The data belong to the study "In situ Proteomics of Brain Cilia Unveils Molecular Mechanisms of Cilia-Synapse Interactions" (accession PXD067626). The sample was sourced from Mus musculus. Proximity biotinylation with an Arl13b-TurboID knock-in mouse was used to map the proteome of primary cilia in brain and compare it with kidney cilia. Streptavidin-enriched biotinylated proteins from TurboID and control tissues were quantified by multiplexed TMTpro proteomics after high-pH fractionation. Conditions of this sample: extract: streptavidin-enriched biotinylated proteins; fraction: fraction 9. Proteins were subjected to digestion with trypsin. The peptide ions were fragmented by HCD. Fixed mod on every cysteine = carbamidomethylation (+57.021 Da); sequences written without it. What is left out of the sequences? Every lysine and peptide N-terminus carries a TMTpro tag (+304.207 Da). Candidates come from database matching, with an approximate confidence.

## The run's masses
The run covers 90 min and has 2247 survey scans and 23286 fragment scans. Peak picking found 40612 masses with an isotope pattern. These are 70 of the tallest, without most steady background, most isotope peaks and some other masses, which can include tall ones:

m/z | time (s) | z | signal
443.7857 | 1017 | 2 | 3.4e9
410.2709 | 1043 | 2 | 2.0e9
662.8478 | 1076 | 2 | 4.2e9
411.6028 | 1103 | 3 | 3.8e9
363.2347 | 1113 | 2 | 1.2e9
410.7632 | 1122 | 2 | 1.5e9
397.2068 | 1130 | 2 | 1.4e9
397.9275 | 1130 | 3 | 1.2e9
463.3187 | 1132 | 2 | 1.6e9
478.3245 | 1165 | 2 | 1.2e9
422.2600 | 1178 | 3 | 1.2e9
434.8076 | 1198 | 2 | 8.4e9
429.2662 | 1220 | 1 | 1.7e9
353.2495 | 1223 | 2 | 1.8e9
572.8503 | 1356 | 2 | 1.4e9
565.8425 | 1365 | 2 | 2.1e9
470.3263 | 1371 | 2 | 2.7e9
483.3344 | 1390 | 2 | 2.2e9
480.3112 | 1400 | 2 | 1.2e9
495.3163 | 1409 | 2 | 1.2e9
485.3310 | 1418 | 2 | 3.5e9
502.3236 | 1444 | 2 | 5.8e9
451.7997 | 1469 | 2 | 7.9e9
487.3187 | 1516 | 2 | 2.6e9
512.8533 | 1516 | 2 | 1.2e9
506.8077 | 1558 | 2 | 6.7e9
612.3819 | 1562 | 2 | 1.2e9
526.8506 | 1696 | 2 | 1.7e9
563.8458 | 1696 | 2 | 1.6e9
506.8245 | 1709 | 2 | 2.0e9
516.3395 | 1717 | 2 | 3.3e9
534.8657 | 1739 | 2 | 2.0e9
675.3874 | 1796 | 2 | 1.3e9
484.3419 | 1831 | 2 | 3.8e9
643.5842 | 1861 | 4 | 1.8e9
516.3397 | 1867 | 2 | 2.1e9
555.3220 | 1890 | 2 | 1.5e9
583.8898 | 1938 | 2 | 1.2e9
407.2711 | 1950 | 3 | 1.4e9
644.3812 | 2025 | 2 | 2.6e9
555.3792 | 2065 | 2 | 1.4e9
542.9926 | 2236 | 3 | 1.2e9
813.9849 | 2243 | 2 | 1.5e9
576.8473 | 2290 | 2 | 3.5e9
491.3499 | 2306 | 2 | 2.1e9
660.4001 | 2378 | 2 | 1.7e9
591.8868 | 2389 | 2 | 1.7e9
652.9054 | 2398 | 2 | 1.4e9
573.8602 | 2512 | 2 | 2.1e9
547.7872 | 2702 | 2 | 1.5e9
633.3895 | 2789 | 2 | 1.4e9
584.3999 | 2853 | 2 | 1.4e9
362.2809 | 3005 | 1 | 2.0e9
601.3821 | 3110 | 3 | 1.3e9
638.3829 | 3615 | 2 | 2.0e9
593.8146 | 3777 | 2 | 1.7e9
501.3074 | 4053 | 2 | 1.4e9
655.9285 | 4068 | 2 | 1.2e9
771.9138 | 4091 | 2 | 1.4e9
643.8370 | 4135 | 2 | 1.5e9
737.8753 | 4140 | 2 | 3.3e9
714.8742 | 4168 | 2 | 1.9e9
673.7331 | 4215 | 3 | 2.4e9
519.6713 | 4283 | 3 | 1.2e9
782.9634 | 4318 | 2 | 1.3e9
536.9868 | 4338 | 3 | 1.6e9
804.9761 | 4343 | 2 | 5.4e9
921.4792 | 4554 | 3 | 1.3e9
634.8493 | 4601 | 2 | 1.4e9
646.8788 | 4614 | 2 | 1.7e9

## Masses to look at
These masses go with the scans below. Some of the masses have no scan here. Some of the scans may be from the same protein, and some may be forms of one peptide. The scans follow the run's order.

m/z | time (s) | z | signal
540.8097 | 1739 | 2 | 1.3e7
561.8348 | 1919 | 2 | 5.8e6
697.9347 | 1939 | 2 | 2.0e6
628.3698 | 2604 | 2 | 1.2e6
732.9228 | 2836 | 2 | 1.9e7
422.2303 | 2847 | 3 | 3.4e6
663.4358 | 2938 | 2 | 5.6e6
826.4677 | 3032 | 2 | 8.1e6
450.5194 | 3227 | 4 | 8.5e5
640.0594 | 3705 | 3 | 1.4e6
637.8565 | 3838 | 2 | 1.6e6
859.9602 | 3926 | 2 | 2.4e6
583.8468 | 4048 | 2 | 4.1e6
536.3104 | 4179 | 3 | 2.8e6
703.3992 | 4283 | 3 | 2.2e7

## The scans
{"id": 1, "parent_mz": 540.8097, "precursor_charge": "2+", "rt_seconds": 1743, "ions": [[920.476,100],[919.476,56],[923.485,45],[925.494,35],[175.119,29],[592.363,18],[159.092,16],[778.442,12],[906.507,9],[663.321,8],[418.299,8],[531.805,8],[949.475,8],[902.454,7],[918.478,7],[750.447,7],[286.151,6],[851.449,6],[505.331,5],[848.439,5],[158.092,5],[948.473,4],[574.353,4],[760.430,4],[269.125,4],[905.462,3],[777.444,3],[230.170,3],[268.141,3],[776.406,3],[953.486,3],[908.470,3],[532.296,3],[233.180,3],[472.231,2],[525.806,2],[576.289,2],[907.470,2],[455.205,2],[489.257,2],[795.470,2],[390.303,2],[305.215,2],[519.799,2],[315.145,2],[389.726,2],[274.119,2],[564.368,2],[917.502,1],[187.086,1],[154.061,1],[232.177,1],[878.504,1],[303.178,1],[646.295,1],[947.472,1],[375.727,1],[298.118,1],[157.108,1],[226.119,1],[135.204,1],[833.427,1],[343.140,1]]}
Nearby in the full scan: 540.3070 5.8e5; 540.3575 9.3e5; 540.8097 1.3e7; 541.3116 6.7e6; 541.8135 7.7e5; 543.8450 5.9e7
Annotation:
* 157.108 = y1-H2O
* 158.092 = y1-NH3
* 159.092 = imm W
* 175.119 = y1
* 305.215 = whole tag
* 315.145 = int(GAW)
* 390.303 = a1
* 418.299 = b1
* 472.231 = y4-NH3
* 489.257 = y4
* 505.331 = b2
* 531.805 = parent-H2O++
* 532.296 = parent-NH3++
* 564.368 = a3
* 574.353 = b3-H2O
* 576.289 = y5
* 592.363 = b3
* 646.295 = y6-NH3
* 663.321 = y6
* 878.504 = a6
* 906.507 = b6
Top candidate: LSSGAWR
Confidence: 80%
Source protein: FYVE, RhoGEF and PH domain-containing protein 2 (Fgd2, Q8BY35), if the peptide is right

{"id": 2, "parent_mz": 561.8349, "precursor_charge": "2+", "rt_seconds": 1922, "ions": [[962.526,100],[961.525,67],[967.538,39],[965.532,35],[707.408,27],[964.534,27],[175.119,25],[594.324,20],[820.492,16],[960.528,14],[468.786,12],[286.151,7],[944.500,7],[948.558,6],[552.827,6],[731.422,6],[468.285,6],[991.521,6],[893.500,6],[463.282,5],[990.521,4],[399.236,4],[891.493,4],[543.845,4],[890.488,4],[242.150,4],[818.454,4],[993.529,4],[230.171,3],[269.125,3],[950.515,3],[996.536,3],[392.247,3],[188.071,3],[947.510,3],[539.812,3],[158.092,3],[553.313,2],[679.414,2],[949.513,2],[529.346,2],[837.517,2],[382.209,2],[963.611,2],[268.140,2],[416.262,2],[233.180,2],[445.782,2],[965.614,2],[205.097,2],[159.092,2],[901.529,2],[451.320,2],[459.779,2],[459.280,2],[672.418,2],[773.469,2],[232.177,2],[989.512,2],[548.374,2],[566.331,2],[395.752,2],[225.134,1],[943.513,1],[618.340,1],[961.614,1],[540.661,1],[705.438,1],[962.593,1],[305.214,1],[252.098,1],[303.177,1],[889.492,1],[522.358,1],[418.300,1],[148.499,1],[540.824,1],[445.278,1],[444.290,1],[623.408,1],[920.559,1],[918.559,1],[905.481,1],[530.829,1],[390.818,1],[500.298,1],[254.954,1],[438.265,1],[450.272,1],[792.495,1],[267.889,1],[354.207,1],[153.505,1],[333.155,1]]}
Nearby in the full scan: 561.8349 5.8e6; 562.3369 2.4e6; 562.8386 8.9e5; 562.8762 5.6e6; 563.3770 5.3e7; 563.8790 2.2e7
Annotation:
* 158.092 = y1-NH3
* 175.119 = y1
* 286.151 = y2-NH3
* 303.177 = y2
* 305.214 = whole tag
* 392.247 = b1
* 399.236 = y3-NH3
* 416.262 = y3
* 445.278 = b2-H2O
* 463.282 = b2
* 529.346 = y4
* 552.827 = parent-H2O++
* 566.331 = a3
* 594.324 = b3
* 679.414 = a4
* 707.408 = b4
* 731.422 = y6
* 792.495 = a5
* 820.492 = b5
* 920.559 = a6
* 948.558 = b6
Top candidate: SAMILQR
Confidence: 85%
Not ruled out: SAMLLQR - 10%
Source protein: Exocyst complex component 5 (Exoc5, Q3TPX4) (or a close relative)

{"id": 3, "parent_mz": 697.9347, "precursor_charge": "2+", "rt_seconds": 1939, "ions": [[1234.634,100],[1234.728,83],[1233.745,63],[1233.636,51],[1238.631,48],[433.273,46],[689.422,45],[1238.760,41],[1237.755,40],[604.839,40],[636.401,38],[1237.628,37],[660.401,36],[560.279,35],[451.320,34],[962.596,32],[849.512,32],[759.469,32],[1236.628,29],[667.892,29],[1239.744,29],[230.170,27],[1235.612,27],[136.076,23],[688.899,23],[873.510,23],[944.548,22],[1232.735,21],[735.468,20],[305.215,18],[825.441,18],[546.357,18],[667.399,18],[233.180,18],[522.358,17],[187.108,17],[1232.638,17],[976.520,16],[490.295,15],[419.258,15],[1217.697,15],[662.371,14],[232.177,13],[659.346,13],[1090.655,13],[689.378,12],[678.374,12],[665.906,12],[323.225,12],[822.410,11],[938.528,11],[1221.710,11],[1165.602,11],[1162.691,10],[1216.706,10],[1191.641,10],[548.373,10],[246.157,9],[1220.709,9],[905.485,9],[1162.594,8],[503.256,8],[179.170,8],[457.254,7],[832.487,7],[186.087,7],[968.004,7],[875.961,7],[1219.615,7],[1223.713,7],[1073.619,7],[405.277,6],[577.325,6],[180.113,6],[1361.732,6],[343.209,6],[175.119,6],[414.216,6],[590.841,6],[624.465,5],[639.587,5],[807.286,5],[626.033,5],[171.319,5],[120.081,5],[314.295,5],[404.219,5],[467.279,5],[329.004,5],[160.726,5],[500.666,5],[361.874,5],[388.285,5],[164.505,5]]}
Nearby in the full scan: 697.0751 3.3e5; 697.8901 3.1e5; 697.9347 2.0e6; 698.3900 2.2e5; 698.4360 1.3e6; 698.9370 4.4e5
Annotation:
* 305.215 = whole tag
* 405.277 = a1
* 433.273 = b1
* 451.320 = y1
* 522.358 = y2
* 546.357 = b2
* 636.401 = y3
* 660.401 = b3
* 689.422 = parent-NH3++
* 735.468 = y4
* 759.469 = b4
* 832.487 = y5-NH3
* 849.512 = y5
* 873.510 = b5
* 944.548 = b6
* 962.596 = y6
Top candidate: QLNVNAK
Confidence: 99%
Source protein: Eukaryotic peptide chain release factor GTP-binding subunit ERF3A (Gspt1, Q8R050)

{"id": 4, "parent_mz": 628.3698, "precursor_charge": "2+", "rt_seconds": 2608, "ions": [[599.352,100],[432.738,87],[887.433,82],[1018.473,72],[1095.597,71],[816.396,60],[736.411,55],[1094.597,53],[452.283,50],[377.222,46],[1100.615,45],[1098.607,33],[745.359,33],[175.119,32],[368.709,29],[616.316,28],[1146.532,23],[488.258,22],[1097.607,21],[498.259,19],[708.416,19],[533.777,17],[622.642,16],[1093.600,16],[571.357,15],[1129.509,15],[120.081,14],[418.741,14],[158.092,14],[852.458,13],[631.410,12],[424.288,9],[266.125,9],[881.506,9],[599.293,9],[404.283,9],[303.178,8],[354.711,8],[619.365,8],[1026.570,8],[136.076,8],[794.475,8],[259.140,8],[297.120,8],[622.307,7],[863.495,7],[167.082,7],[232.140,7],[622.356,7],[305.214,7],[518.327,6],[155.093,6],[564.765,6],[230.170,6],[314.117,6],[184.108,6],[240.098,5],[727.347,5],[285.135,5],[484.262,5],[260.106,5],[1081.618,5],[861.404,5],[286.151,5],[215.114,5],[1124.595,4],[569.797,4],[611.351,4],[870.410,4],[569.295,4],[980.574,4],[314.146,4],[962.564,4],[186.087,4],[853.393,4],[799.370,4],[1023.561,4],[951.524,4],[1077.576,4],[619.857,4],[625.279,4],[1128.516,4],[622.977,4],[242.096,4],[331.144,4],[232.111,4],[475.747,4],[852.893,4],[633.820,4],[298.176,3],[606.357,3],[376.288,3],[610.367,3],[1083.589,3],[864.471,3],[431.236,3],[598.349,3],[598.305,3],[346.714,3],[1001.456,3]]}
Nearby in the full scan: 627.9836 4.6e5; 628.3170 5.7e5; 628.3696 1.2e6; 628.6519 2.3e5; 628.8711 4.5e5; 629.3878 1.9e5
Annotation:
* 136.076 = imm Y
* 158.092 = y1-NH3
* 175.119 = y1
* 259.140 = y2-NH3
* 305.214 = whole tag
* 376.288 = a1
* 404.283 = b1
* 518.327 = b2
* 619.365 = parent-H2O++
* 619.857 = parent-NH3++
* 631.410 = b3
* 794.475 = b4
* 852.458 = y7
* 863.495 = b5-H2O
* 864.471 = b5-NH3
* 881.506 = b5
* 962.564 = b6-H2O
* 980.574 = b6
* 1081.618 = b7
Top candidate: VNIYSVTR
Confidence: 85%
Source protein: Fascin (Fscn1, Q61553)

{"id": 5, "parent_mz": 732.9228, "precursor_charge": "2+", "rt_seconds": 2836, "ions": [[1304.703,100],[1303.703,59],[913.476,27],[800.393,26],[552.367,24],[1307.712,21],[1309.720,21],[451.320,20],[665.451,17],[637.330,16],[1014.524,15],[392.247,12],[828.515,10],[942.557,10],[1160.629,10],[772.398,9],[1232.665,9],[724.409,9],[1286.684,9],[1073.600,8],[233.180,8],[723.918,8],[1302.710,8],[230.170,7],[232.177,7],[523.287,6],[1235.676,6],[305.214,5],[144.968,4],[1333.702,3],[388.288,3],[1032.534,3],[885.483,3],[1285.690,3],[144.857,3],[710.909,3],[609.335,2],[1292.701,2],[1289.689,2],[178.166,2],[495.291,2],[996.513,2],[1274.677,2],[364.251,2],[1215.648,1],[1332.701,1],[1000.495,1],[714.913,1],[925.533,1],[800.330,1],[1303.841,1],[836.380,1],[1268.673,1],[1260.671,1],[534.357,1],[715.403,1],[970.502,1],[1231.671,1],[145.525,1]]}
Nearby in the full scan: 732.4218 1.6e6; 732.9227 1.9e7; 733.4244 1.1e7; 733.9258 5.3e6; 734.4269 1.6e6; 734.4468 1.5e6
Annotation:
* 305.214 = whole tag
* 364.251 = a1
* 392.247 = b1
* 451.320 = y1
* 495.291 = a2
* 523.287 = b2
* 534.357 = y2-H2O
* 552.367 = y2
* 609.335 = a3
* 637.330 = b3
* 665.451 = y3
* 723.918 = parent-H2O++
* 724.409 = parent-NH3++
* 772.398 = a4
* 800.393 = b4
* 828.515 = y4
* 885.483 = a5
* 913.476 = b5
* 925.533 = y5-NH3
* 942.557 = y5
* 996.513 = b6-H2O
* 1014.524 = b6
* 1073.600 = y6
Top candidate: SMNYLTK
Confidence: 99%
Source protein: UDP-glucose:glycoprotein glucosyltransferase 1 (Uggt1, Q6P5E4)

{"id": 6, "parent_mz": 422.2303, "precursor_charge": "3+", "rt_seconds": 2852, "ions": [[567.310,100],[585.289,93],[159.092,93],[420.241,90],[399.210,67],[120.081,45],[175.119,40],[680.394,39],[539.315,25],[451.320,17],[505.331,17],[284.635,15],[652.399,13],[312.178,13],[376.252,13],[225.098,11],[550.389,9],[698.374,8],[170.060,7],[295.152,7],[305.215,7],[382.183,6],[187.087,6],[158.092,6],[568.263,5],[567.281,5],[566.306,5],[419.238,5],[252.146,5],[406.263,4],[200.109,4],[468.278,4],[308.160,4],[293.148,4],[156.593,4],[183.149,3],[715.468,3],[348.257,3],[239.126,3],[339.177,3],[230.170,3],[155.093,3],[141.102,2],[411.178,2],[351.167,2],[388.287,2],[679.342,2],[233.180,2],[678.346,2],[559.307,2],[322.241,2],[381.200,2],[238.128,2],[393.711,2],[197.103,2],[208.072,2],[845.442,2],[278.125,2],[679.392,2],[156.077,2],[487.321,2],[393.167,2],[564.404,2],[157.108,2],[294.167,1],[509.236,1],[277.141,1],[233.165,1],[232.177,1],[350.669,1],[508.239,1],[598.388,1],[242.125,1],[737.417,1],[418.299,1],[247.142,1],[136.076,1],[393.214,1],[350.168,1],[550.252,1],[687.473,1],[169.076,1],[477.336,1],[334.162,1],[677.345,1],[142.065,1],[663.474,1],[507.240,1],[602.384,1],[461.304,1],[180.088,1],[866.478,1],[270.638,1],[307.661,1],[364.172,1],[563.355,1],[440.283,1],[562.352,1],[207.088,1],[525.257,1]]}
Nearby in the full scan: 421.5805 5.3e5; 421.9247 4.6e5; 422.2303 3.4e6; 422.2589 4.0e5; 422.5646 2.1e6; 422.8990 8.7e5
Annotation:
* 120.081 = imm F
* 156.593 = y2++
* 157.108 = y1-H2O
* 158.092 = y1-NH3
* 159.092 = imm W
* 175.119 = y1
* 197.103 = int(SH-CO)
* 200.109 = y3++
* 207.088 = int(SH-H2O)
* 225.098 = int(SH)
* 284.635 = y4-NH3++
* 293.148 = y4++
* 294.167 = y2-H2O
* 295.152 = y2-NH3
* 305.215 = whole tag
* 312.178 = y2
* 381.200 = y3-H2O
* 382.183 = y3-NH3
* 393.167 = int(WSH-H2O)
* 399.210 = y3
* 411.178 = int(WSH)
* 420.241 = b1
* 539.315 = a2
* 567.281 = y4-H2O
* 567.310 = b2
* 568.263 = y4-NH3
* 585.289 = y4
* 652.399 = a3
* 680.394 = b3
* 698.374 = y5
* 845.442 = y6
* 866.478 = b4
Top candidate: DFLWSHR
Confidence: 99%
Source protein: Phosphatidylinositol 4,5-bisphosphate 3-kinase catalytic subunit alpha isoform (Pik3ca, P42337)

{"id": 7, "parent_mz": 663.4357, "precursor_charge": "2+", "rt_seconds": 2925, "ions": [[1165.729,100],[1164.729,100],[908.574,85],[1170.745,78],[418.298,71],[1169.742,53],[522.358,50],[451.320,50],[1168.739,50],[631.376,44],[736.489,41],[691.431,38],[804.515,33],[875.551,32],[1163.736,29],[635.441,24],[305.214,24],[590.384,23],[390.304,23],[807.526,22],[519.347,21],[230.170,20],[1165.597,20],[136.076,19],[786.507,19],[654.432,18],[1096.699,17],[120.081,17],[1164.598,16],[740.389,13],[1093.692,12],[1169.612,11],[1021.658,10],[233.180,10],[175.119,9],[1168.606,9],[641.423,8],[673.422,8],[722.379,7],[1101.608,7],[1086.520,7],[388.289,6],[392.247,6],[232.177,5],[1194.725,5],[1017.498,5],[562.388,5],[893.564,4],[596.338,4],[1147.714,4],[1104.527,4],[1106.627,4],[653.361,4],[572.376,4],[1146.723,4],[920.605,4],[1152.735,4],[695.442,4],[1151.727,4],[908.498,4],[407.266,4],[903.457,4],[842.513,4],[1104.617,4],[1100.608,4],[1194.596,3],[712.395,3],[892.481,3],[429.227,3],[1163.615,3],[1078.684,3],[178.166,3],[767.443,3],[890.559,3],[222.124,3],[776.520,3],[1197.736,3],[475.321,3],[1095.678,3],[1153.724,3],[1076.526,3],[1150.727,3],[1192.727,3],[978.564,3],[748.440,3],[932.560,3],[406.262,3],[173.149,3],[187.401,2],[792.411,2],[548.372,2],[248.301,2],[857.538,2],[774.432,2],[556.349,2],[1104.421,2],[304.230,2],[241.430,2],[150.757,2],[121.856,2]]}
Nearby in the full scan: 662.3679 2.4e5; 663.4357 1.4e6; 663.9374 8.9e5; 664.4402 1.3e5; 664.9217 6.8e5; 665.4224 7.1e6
Annotation:
* 305.214 = whole tag
* 390.304 = a1
* 418.298 = b1
* 451.320 = y1
* 519.347 = b2
* 522.358 = y2
* 562.388 = a3
* 572.376 = b3-H2O
* 590.384 = b3
* 635.441 = y3
* 654.432 = parent-H2O++
* 673.422 = b4-H2O
* 691.431 = b4
* 736.489 = y4
* 776.520 = a5
* 786.507 = b5-H2O
* 804.515 = b5
* 807.526 = y5
* 857.538 = b6-H2O
* 875.551 = b6
* 890.559 = y6-H2O
* 908.574 = y6
Top candidate: ITATIAK
Confidence: 99%
Source protein: Mitogen-activated protein kinase kinase kinase kinase 5 (Map4k5, Q8BPM2) (or a close relative)

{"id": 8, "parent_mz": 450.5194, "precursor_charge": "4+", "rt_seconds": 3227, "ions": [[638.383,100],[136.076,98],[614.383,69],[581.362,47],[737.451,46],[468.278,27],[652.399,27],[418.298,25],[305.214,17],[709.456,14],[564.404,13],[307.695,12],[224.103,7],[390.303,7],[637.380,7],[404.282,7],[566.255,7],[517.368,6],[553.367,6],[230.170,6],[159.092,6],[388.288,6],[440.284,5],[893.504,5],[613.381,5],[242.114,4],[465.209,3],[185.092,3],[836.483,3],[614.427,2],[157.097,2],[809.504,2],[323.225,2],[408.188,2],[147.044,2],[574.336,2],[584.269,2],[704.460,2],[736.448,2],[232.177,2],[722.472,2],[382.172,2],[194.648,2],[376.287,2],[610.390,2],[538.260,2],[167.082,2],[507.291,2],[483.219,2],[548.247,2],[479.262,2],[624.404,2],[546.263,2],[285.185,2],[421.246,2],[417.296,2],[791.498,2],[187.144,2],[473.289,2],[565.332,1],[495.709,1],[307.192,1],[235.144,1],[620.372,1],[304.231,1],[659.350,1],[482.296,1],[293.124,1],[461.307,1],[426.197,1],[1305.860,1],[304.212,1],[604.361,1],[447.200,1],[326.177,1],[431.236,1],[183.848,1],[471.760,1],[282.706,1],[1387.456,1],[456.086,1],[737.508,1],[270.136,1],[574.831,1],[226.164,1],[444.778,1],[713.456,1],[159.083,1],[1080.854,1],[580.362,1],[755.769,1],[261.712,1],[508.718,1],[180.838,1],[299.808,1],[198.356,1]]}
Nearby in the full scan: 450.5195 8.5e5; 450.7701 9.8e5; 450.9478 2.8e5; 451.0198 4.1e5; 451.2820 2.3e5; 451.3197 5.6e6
Annotation:
* 136.076 = imm Y
* 224.103 = int(PSG-H2O)
* 226.164 = y1++
* 242.114 = int(PSG)
* 282.706 = y2++
* 305.214 = whole tag
* 426.197 = int(PSGPS)
* 440.284 = a1
* 444.778 = y6-H2O++
* 468.278 = b1
* 473.289 = y7-H2O++
* 482.296 = y7++
* 483.219 = int(PSGPSG)
* 553.367 = a2
* 564.404 = y2
* 565.332 = y9-H2O++
* 574.336 = y9++
* 581.362 = b2
* 624.404 = a3
* 652.399 = b3
* 704.460 = y4-H2O
* 722.472 = y4
* 791.498 = y5-H2O
* 809.504 = y5
* 836.483 = b5
* 893.504 = b6
Top candidate: YLAPSGPSGTLK
Confidence: 95%
Source protein: Fascin (Fscn1, Q61553)

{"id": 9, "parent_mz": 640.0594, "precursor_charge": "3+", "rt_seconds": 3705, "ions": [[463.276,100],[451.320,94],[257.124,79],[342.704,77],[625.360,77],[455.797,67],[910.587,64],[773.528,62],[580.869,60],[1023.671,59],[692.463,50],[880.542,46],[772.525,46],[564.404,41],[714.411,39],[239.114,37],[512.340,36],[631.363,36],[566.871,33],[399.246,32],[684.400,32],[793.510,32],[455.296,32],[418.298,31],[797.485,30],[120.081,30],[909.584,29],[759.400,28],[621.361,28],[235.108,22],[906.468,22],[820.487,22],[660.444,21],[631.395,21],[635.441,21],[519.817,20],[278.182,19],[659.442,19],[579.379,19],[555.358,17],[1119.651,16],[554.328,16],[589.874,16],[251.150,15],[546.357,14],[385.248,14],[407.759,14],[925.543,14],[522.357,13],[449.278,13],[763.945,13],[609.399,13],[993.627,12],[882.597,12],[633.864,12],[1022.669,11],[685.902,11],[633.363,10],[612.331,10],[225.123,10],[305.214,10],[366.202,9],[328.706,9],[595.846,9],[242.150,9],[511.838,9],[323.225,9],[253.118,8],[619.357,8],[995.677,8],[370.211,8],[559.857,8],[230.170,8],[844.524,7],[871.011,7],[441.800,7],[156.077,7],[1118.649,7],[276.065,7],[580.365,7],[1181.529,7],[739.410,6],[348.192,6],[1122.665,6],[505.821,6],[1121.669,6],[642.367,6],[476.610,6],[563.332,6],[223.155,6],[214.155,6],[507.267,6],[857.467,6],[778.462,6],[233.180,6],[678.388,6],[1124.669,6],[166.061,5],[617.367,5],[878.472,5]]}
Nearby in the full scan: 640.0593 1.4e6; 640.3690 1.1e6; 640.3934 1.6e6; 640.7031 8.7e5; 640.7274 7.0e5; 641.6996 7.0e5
Annotation:
* 242.150 = int(GAI)
* 278.182 = b2++
* 305.214 = whole tag
* 342.704 = b3++
* 399.246 = b4++
* 418.298 = b1
* 451.320 = y1
* 463.276 = b5++
* 519.817 = b6++
* 554.328 = b7-H2O++
* 555.358 = b2
* 563.332 = b7++
* 564.404 = y2
* 633.363 = b9-H2O++
* 633.864 = b9-H2O++ M+1
* 635.441 = y3
* 642.367 = b9++
* 684.400 = b3
* 692.463 = y4
* 793.510 = y5
* 797.485 = b4
* 880.542 = y6
* 925.543 = b5
* 993.627 = y7
Top candidate: LHEIQISTGAIK
Confidence: 99%
Source protein: BMP/retinoic acid-inducible neural-specific protein 1 (Brinp1, Q920P3)
Looks chimeric with: YGSFFCDCGAK, 3+, precursor 640.65. Ions: y2 522.357, y3 579.379, b3 612.331, y4 739.410, b4 759.400, b5 906.468, b7 1181.529

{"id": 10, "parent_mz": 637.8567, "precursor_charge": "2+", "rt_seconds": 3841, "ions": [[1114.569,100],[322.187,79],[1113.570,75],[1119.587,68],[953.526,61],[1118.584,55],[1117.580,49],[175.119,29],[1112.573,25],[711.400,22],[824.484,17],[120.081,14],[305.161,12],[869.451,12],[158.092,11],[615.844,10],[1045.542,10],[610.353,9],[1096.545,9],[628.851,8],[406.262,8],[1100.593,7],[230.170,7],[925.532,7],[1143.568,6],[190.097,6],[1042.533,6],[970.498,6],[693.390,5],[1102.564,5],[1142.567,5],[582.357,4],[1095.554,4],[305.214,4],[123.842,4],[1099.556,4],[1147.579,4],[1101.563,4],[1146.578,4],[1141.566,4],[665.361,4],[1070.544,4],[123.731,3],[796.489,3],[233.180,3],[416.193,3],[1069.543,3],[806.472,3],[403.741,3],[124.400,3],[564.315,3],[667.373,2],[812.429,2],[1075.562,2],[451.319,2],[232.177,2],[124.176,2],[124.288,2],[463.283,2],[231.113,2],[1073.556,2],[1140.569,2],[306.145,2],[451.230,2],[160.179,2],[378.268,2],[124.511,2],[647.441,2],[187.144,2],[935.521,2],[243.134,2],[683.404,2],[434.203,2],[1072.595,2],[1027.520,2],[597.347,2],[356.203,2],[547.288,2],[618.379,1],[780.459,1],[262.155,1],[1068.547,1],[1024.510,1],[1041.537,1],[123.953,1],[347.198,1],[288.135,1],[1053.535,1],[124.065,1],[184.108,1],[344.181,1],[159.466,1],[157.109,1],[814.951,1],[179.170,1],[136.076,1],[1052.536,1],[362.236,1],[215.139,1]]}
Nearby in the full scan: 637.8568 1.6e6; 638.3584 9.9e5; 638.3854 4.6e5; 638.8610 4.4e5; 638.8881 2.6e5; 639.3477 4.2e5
Annotation:
* 120.081 = imm F
* 157.109 = y1-H2O
* 158.092 = y1-NH3
* 175.119 = y1
* 288.135 = int(GFT-H2O)
* 305.161 = y2-NH3
* 305.214 = whole tag
* 306.145 = int(GFT)
* 322.187 = y2
* 344.181 = int(TLE)
* 378.268 = a1
* 406.262 = b1
* 434.203 = y3-NH3
* 451.230 = y3
* 463.283 = b2
* 547.288 = y4-NH3
* 564.315 = y4
* 582.357 = a3
* 610.353 = b3
* 628.851 = parent-H2O++
* 665.361 = y5
* 683.404 = a4
* 693.390 = b4-H2O
* 711.400 = b4
* 796.489 = a5
* 806.472 = b5-H2O
* 812.429 = y6
* 824.484 = b5
* 869.451 = y7
* 925.532 = a6
* 935.521 = b6-H2O
* 953.526 = b6
* 1072.595 = a7
* 1100.593 = b7
Top candidate: TGFTLEFR
Confidence: 99%
Source protein: Fascin (Fscn1, Q61553)

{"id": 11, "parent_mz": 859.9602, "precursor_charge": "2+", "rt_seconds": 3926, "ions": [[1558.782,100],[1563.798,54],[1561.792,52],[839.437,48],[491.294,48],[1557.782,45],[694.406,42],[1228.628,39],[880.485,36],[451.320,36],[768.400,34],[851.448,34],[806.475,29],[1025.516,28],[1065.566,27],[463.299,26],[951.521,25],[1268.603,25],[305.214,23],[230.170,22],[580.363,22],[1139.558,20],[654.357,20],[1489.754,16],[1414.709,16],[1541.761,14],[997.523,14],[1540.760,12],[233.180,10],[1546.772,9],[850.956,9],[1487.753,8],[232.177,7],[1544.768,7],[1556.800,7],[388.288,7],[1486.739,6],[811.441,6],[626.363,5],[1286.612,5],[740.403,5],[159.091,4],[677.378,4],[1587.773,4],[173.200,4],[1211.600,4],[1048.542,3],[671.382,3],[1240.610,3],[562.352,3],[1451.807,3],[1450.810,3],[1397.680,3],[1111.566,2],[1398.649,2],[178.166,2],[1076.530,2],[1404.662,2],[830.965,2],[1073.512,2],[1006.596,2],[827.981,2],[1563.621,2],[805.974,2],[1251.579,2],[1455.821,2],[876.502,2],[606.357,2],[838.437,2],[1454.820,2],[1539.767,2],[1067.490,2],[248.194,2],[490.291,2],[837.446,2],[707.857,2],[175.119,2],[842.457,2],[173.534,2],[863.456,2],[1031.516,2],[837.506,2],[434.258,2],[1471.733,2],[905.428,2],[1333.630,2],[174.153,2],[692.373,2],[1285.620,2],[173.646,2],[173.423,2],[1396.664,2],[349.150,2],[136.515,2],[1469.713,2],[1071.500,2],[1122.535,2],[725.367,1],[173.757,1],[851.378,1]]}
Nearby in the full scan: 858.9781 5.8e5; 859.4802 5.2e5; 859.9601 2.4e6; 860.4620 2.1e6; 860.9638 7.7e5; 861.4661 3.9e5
Annotation:
* 159.091 = imm W
* 305.214 = whole tag
* 349.150 = int(YNA)
* 451.320 = y1
* 463.299 = a1
* 491.294 = b1
* 562.352 = y2-H2O
* 580.363 = y2
* 626.363 = a2
* 654.357 = b2
* 677.378 = y3-NH3
* 694.406 = y3
* 740.403 = a3
* 768.400 = b3
* 811.441 = a4
* 839.437 = b4
* 850.956 = parent-H2O++
* 851.448 = parent-NH3++
* 863.456 = y4-NH3
* 880.485 = y4
* 951.521 = y5
* 997.523 = a5
* 1025.516 = b5
* 1048.542 = y6-NH3
* 1065.566 = y6
* 1111.566 = a6
* 1122.535 = b6-NH3
* 1139.558 = b6
* 1211.600 = y7-NH3
* 1228.628 = y7
* 1240.610 = a7
* 1251.579 = b7-NH3
* 1268.603 = b7
Top candidate: WYNAWNEK
Confidence: 99%
Source protein: C-X-C motif chemokine 14 (Cxcl14, Q9WUQ5)

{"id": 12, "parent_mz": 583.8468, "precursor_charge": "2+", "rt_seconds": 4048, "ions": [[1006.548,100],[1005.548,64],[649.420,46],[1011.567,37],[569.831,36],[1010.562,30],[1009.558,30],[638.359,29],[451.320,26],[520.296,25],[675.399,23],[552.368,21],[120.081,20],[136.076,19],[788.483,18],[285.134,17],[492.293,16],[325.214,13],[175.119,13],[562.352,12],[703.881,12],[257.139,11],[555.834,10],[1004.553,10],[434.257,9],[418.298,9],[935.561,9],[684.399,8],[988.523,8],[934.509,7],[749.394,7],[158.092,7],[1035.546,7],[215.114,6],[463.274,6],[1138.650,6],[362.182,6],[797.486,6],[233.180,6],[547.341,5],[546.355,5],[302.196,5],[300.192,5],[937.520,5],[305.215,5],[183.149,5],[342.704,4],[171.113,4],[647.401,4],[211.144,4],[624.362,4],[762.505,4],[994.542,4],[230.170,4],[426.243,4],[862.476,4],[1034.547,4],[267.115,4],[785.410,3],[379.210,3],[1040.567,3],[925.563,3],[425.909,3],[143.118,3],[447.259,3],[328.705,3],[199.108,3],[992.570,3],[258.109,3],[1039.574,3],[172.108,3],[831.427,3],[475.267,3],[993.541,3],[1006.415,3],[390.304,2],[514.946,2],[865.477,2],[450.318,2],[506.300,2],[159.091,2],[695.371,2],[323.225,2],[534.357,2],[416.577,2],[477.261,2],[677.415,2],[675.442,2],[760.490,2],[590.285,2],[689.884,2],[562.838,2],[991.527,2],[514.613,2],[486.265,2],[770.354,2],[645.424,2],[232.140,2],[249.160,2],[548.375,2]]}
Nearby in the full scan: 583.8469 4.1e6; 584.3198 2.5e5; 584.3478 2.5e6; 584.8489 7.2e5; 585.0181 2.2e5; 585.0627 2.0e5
Annotation:
* 120.081 = imm F
* 158.092 = y1-NH3
* 175.119 = y1
* 215.114 = y2-NH3
* 232.140 = y2
* 305.215 = whole tag
* 362.182 = y3-NH3
* 379.210 = y3
* 390.304 = a1
* 418.298 = b1
* 475.267 = y4-NH3
* 492.293 = y4
* 546.355 = b2
* 647.401 = a3
* 675.399 = b3
* 749.394 = y6
* 760.490 = a4
* 788.483 = b4
* 992.570 = b6
Top candidate: LQELFGR
Confidence: 50%
Not ruled out: LQEIFGR - 50%
Source protein: RNA-binding motif protein, Y chromosome, family 9 (Rbmyf9, Q60990) (or a close relative)

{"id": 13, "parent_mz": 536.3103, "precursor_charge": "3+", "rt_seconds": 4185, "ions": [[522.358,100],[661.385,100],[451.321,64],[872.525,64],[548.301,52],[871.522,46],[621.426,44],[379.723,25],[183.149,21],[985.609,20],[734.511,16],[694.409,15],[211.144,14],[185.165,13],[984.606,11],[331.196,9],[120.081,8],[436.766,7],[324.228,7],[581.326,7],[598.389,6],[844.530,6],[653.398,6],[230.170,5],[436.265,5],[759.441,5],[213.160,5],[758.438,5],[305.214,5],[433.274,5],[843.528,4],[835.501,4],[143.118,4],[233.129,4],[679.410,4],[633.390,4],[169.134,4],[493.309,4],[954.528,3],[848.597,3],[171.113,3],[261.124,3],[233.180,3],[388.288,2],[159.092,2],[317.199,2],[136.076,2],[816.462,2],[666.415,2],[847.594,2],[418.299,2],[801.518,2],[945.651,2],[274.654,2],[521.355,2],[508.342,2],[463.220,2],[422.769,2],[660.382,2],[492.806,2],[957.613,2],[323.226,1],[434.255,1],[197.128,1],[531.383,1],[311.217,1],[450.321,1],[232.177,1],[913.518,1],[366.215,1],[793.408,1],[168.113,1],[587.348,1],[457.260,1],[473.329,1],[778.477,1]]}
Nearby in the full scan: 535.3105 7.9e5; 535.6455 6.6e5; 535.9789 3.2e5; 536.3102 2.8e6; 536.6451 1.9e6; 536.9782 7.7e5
Annotation:
* 120.081 = imm F
* 136.076 = imm Y
* 305.214 = whole tag
* 434.255 = b1
* 451.321 = y1
* 457.260 = y5++
* 522.358 = y2
* 581.326 = b2
* 653.398 = y3
* 666.415 = a3
* 694.409 = b3
* 816.462 = y4
* 913.518 = y5
* 954.528 = b5
Top candidate: EFIPYMAK
Confidence: 99%
Source protein: UDP-glucose:glycoprotein glucosyltransferase 1 (Uggt1, Q6P5E4)

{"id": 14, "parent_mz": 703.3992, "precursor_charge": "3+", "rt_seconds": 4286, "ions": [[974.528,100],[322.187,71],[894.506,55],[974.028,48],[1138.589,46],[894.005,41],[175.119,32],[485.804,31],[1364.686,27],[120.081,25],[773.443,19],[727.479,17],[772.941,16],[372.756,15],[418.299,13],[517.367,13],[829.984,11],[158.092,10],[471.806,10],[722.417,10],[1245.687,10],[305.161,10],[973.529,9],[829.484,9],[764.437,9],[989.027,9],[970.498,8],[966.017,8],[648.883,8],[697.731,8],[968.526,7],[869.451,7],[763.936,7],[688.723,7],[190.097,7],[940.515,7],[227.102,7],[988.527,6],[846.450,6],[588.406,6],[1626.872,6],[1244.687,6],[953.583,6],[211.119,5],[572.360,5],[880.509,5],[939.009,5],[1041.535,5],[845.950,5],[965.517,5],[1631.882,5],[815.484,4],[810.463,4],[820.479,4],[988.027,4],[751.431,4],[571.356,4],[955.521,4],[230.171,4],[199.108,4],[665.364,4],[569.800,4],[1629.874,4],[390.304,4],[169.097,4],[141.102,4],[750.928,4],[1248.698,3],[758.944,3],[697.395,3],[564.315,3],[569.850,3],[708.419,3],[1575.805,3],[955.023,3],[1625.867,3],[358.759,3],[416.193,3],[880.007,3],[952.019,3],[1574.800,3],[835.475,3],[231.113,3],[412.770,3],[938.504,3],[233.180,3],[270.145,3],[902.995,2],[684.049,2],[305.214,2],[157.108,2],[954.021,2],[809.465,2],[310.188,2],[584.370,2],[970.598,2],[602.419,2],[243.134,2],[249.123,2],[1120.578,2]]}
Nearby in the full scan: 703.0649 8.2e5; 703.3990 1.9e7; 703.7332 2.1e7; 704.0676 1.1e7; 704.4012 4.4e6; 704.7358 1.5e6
Relative to scan 10, the neutral mass is about 833.48 Da heavier. The peaks in common include that scan's y1, y2, y4, y5 and y7.
Annotation:
* 120.081 = imm F
* 141.102 = int(PA-CO)
* 157.108 = y1-H2O
* 158.092 = y1-NH3
* 169.097 = int(PA)
* 175.119 = y1
* 199.108 = int(PE-CO)
* 227.102 = int(PE)
* 231.113 = int(FT-H2O)
* 243.134 = int(LE)
* 249.123 = int(FT)
* 270.145 = int(PAT)
* 305.161 = y2-NH3
* 305.214 = whole tag
* 322.187 = y2
* 372.756 = b4++
* 390.304 = a1
* 412.770 = b5-NH3++
* 418.299 = b1
* 485.804 = b6++
* 517.367 = b2
* 564.315 = y4
* 569.800 = y10++
* 569.850 = b8++
* 588.406 = b3
* 648.883 = b10++
* 665.364 = y5
* 697.395 = parent-H2O+++
* 697.731 = parent-NH3+++
* 722.417 = b11++
* 727.479 = b4-NH3
* 763.936 = b12-H2O++
* 764.437 = b12-H2O++ M+1
* 772.941 = b12++
* 773.443 = b12++ M+1
* 820.479 = b13-H2O++
* 829.484 = b13++
* 829.984 = b13++ M+1
* 845.950 = y15++
* 846.450 = y15++ M+1
* 869.451 = y7
* 894.005 = b14++
* 894.506 = b14++ M+1
* 953.583 = b6-NH3
* 970.498 = y8
* 970.598 = b6
* 1041.535 = y9
* 1120.578 = y10-H2O
* 1138.589 = y10
* 1364.686 = y12
* 1574.800 = y14-NH3
* 1575.805 = y14-NH3 M+1
Top candidate: LVARPEPATGFTLEFR
Confidence: 99%
Source protein: Fascin (Fscn1, Q61553)

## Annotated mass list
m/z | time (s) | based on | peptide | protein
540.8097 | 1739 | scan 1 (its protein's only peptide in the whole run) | LSSGAWR (uncertain) | Fgd2, if the peptide is right (rests on one peptide)
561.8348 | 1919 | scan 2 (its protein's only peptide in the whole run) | SAMILQR | Exoc5 (or a close relative) (rests on one peptide)
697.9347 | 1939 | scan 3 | QLNVNAK | Gspt1
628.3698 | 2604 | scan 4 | VNIYSVTR | Fscn1
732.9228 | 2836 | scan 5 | SMNYLTK | Uggt1
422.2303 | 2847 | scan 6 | DFLWSHR | Pik3ca
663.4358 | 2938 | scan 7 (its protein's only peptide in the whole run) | ITATIAK | Map4k5 (or a close relative) (rests on one peptide)
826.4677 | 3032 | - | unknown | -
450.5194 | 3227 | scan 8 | YLAPSGPSGTLK | Fscn1
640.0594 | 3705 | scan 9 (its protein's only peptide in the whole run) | LHEIQISTGAIK | Brinp1 (rests on one peptide)
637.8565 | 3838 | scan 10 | TGFTLEFR | Fscn1
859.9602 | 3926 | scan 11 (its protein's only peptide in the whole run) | WYNAWNEK | Cxcl14 (rests on one peptide)
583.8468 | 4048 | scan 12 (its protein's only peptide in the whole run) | LQELFGR (I or L uncertain) | Rbmyf9 (or a close relative) (rests on one peptide)
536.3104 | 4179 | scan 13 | EFIPYMAK | Uggt1
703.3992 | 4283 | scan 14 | LVARPEPATGFTLEFR | Fscn1

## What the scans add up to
- Scans 4, 8, 10 and 14: 4 peptides of Fascin (Fscn1, Q61553). These scans cover residues 142-149, 202-217 and 230-241 of its 493 residues.
- Scans 5 and 13: 2 peptides of UDP-glucose:glycoprotein glucosyltransferase 1 (Uggt1, Q6P5E4). These scans cover residues 738-744 and 1301-1308 of its 1551 residues.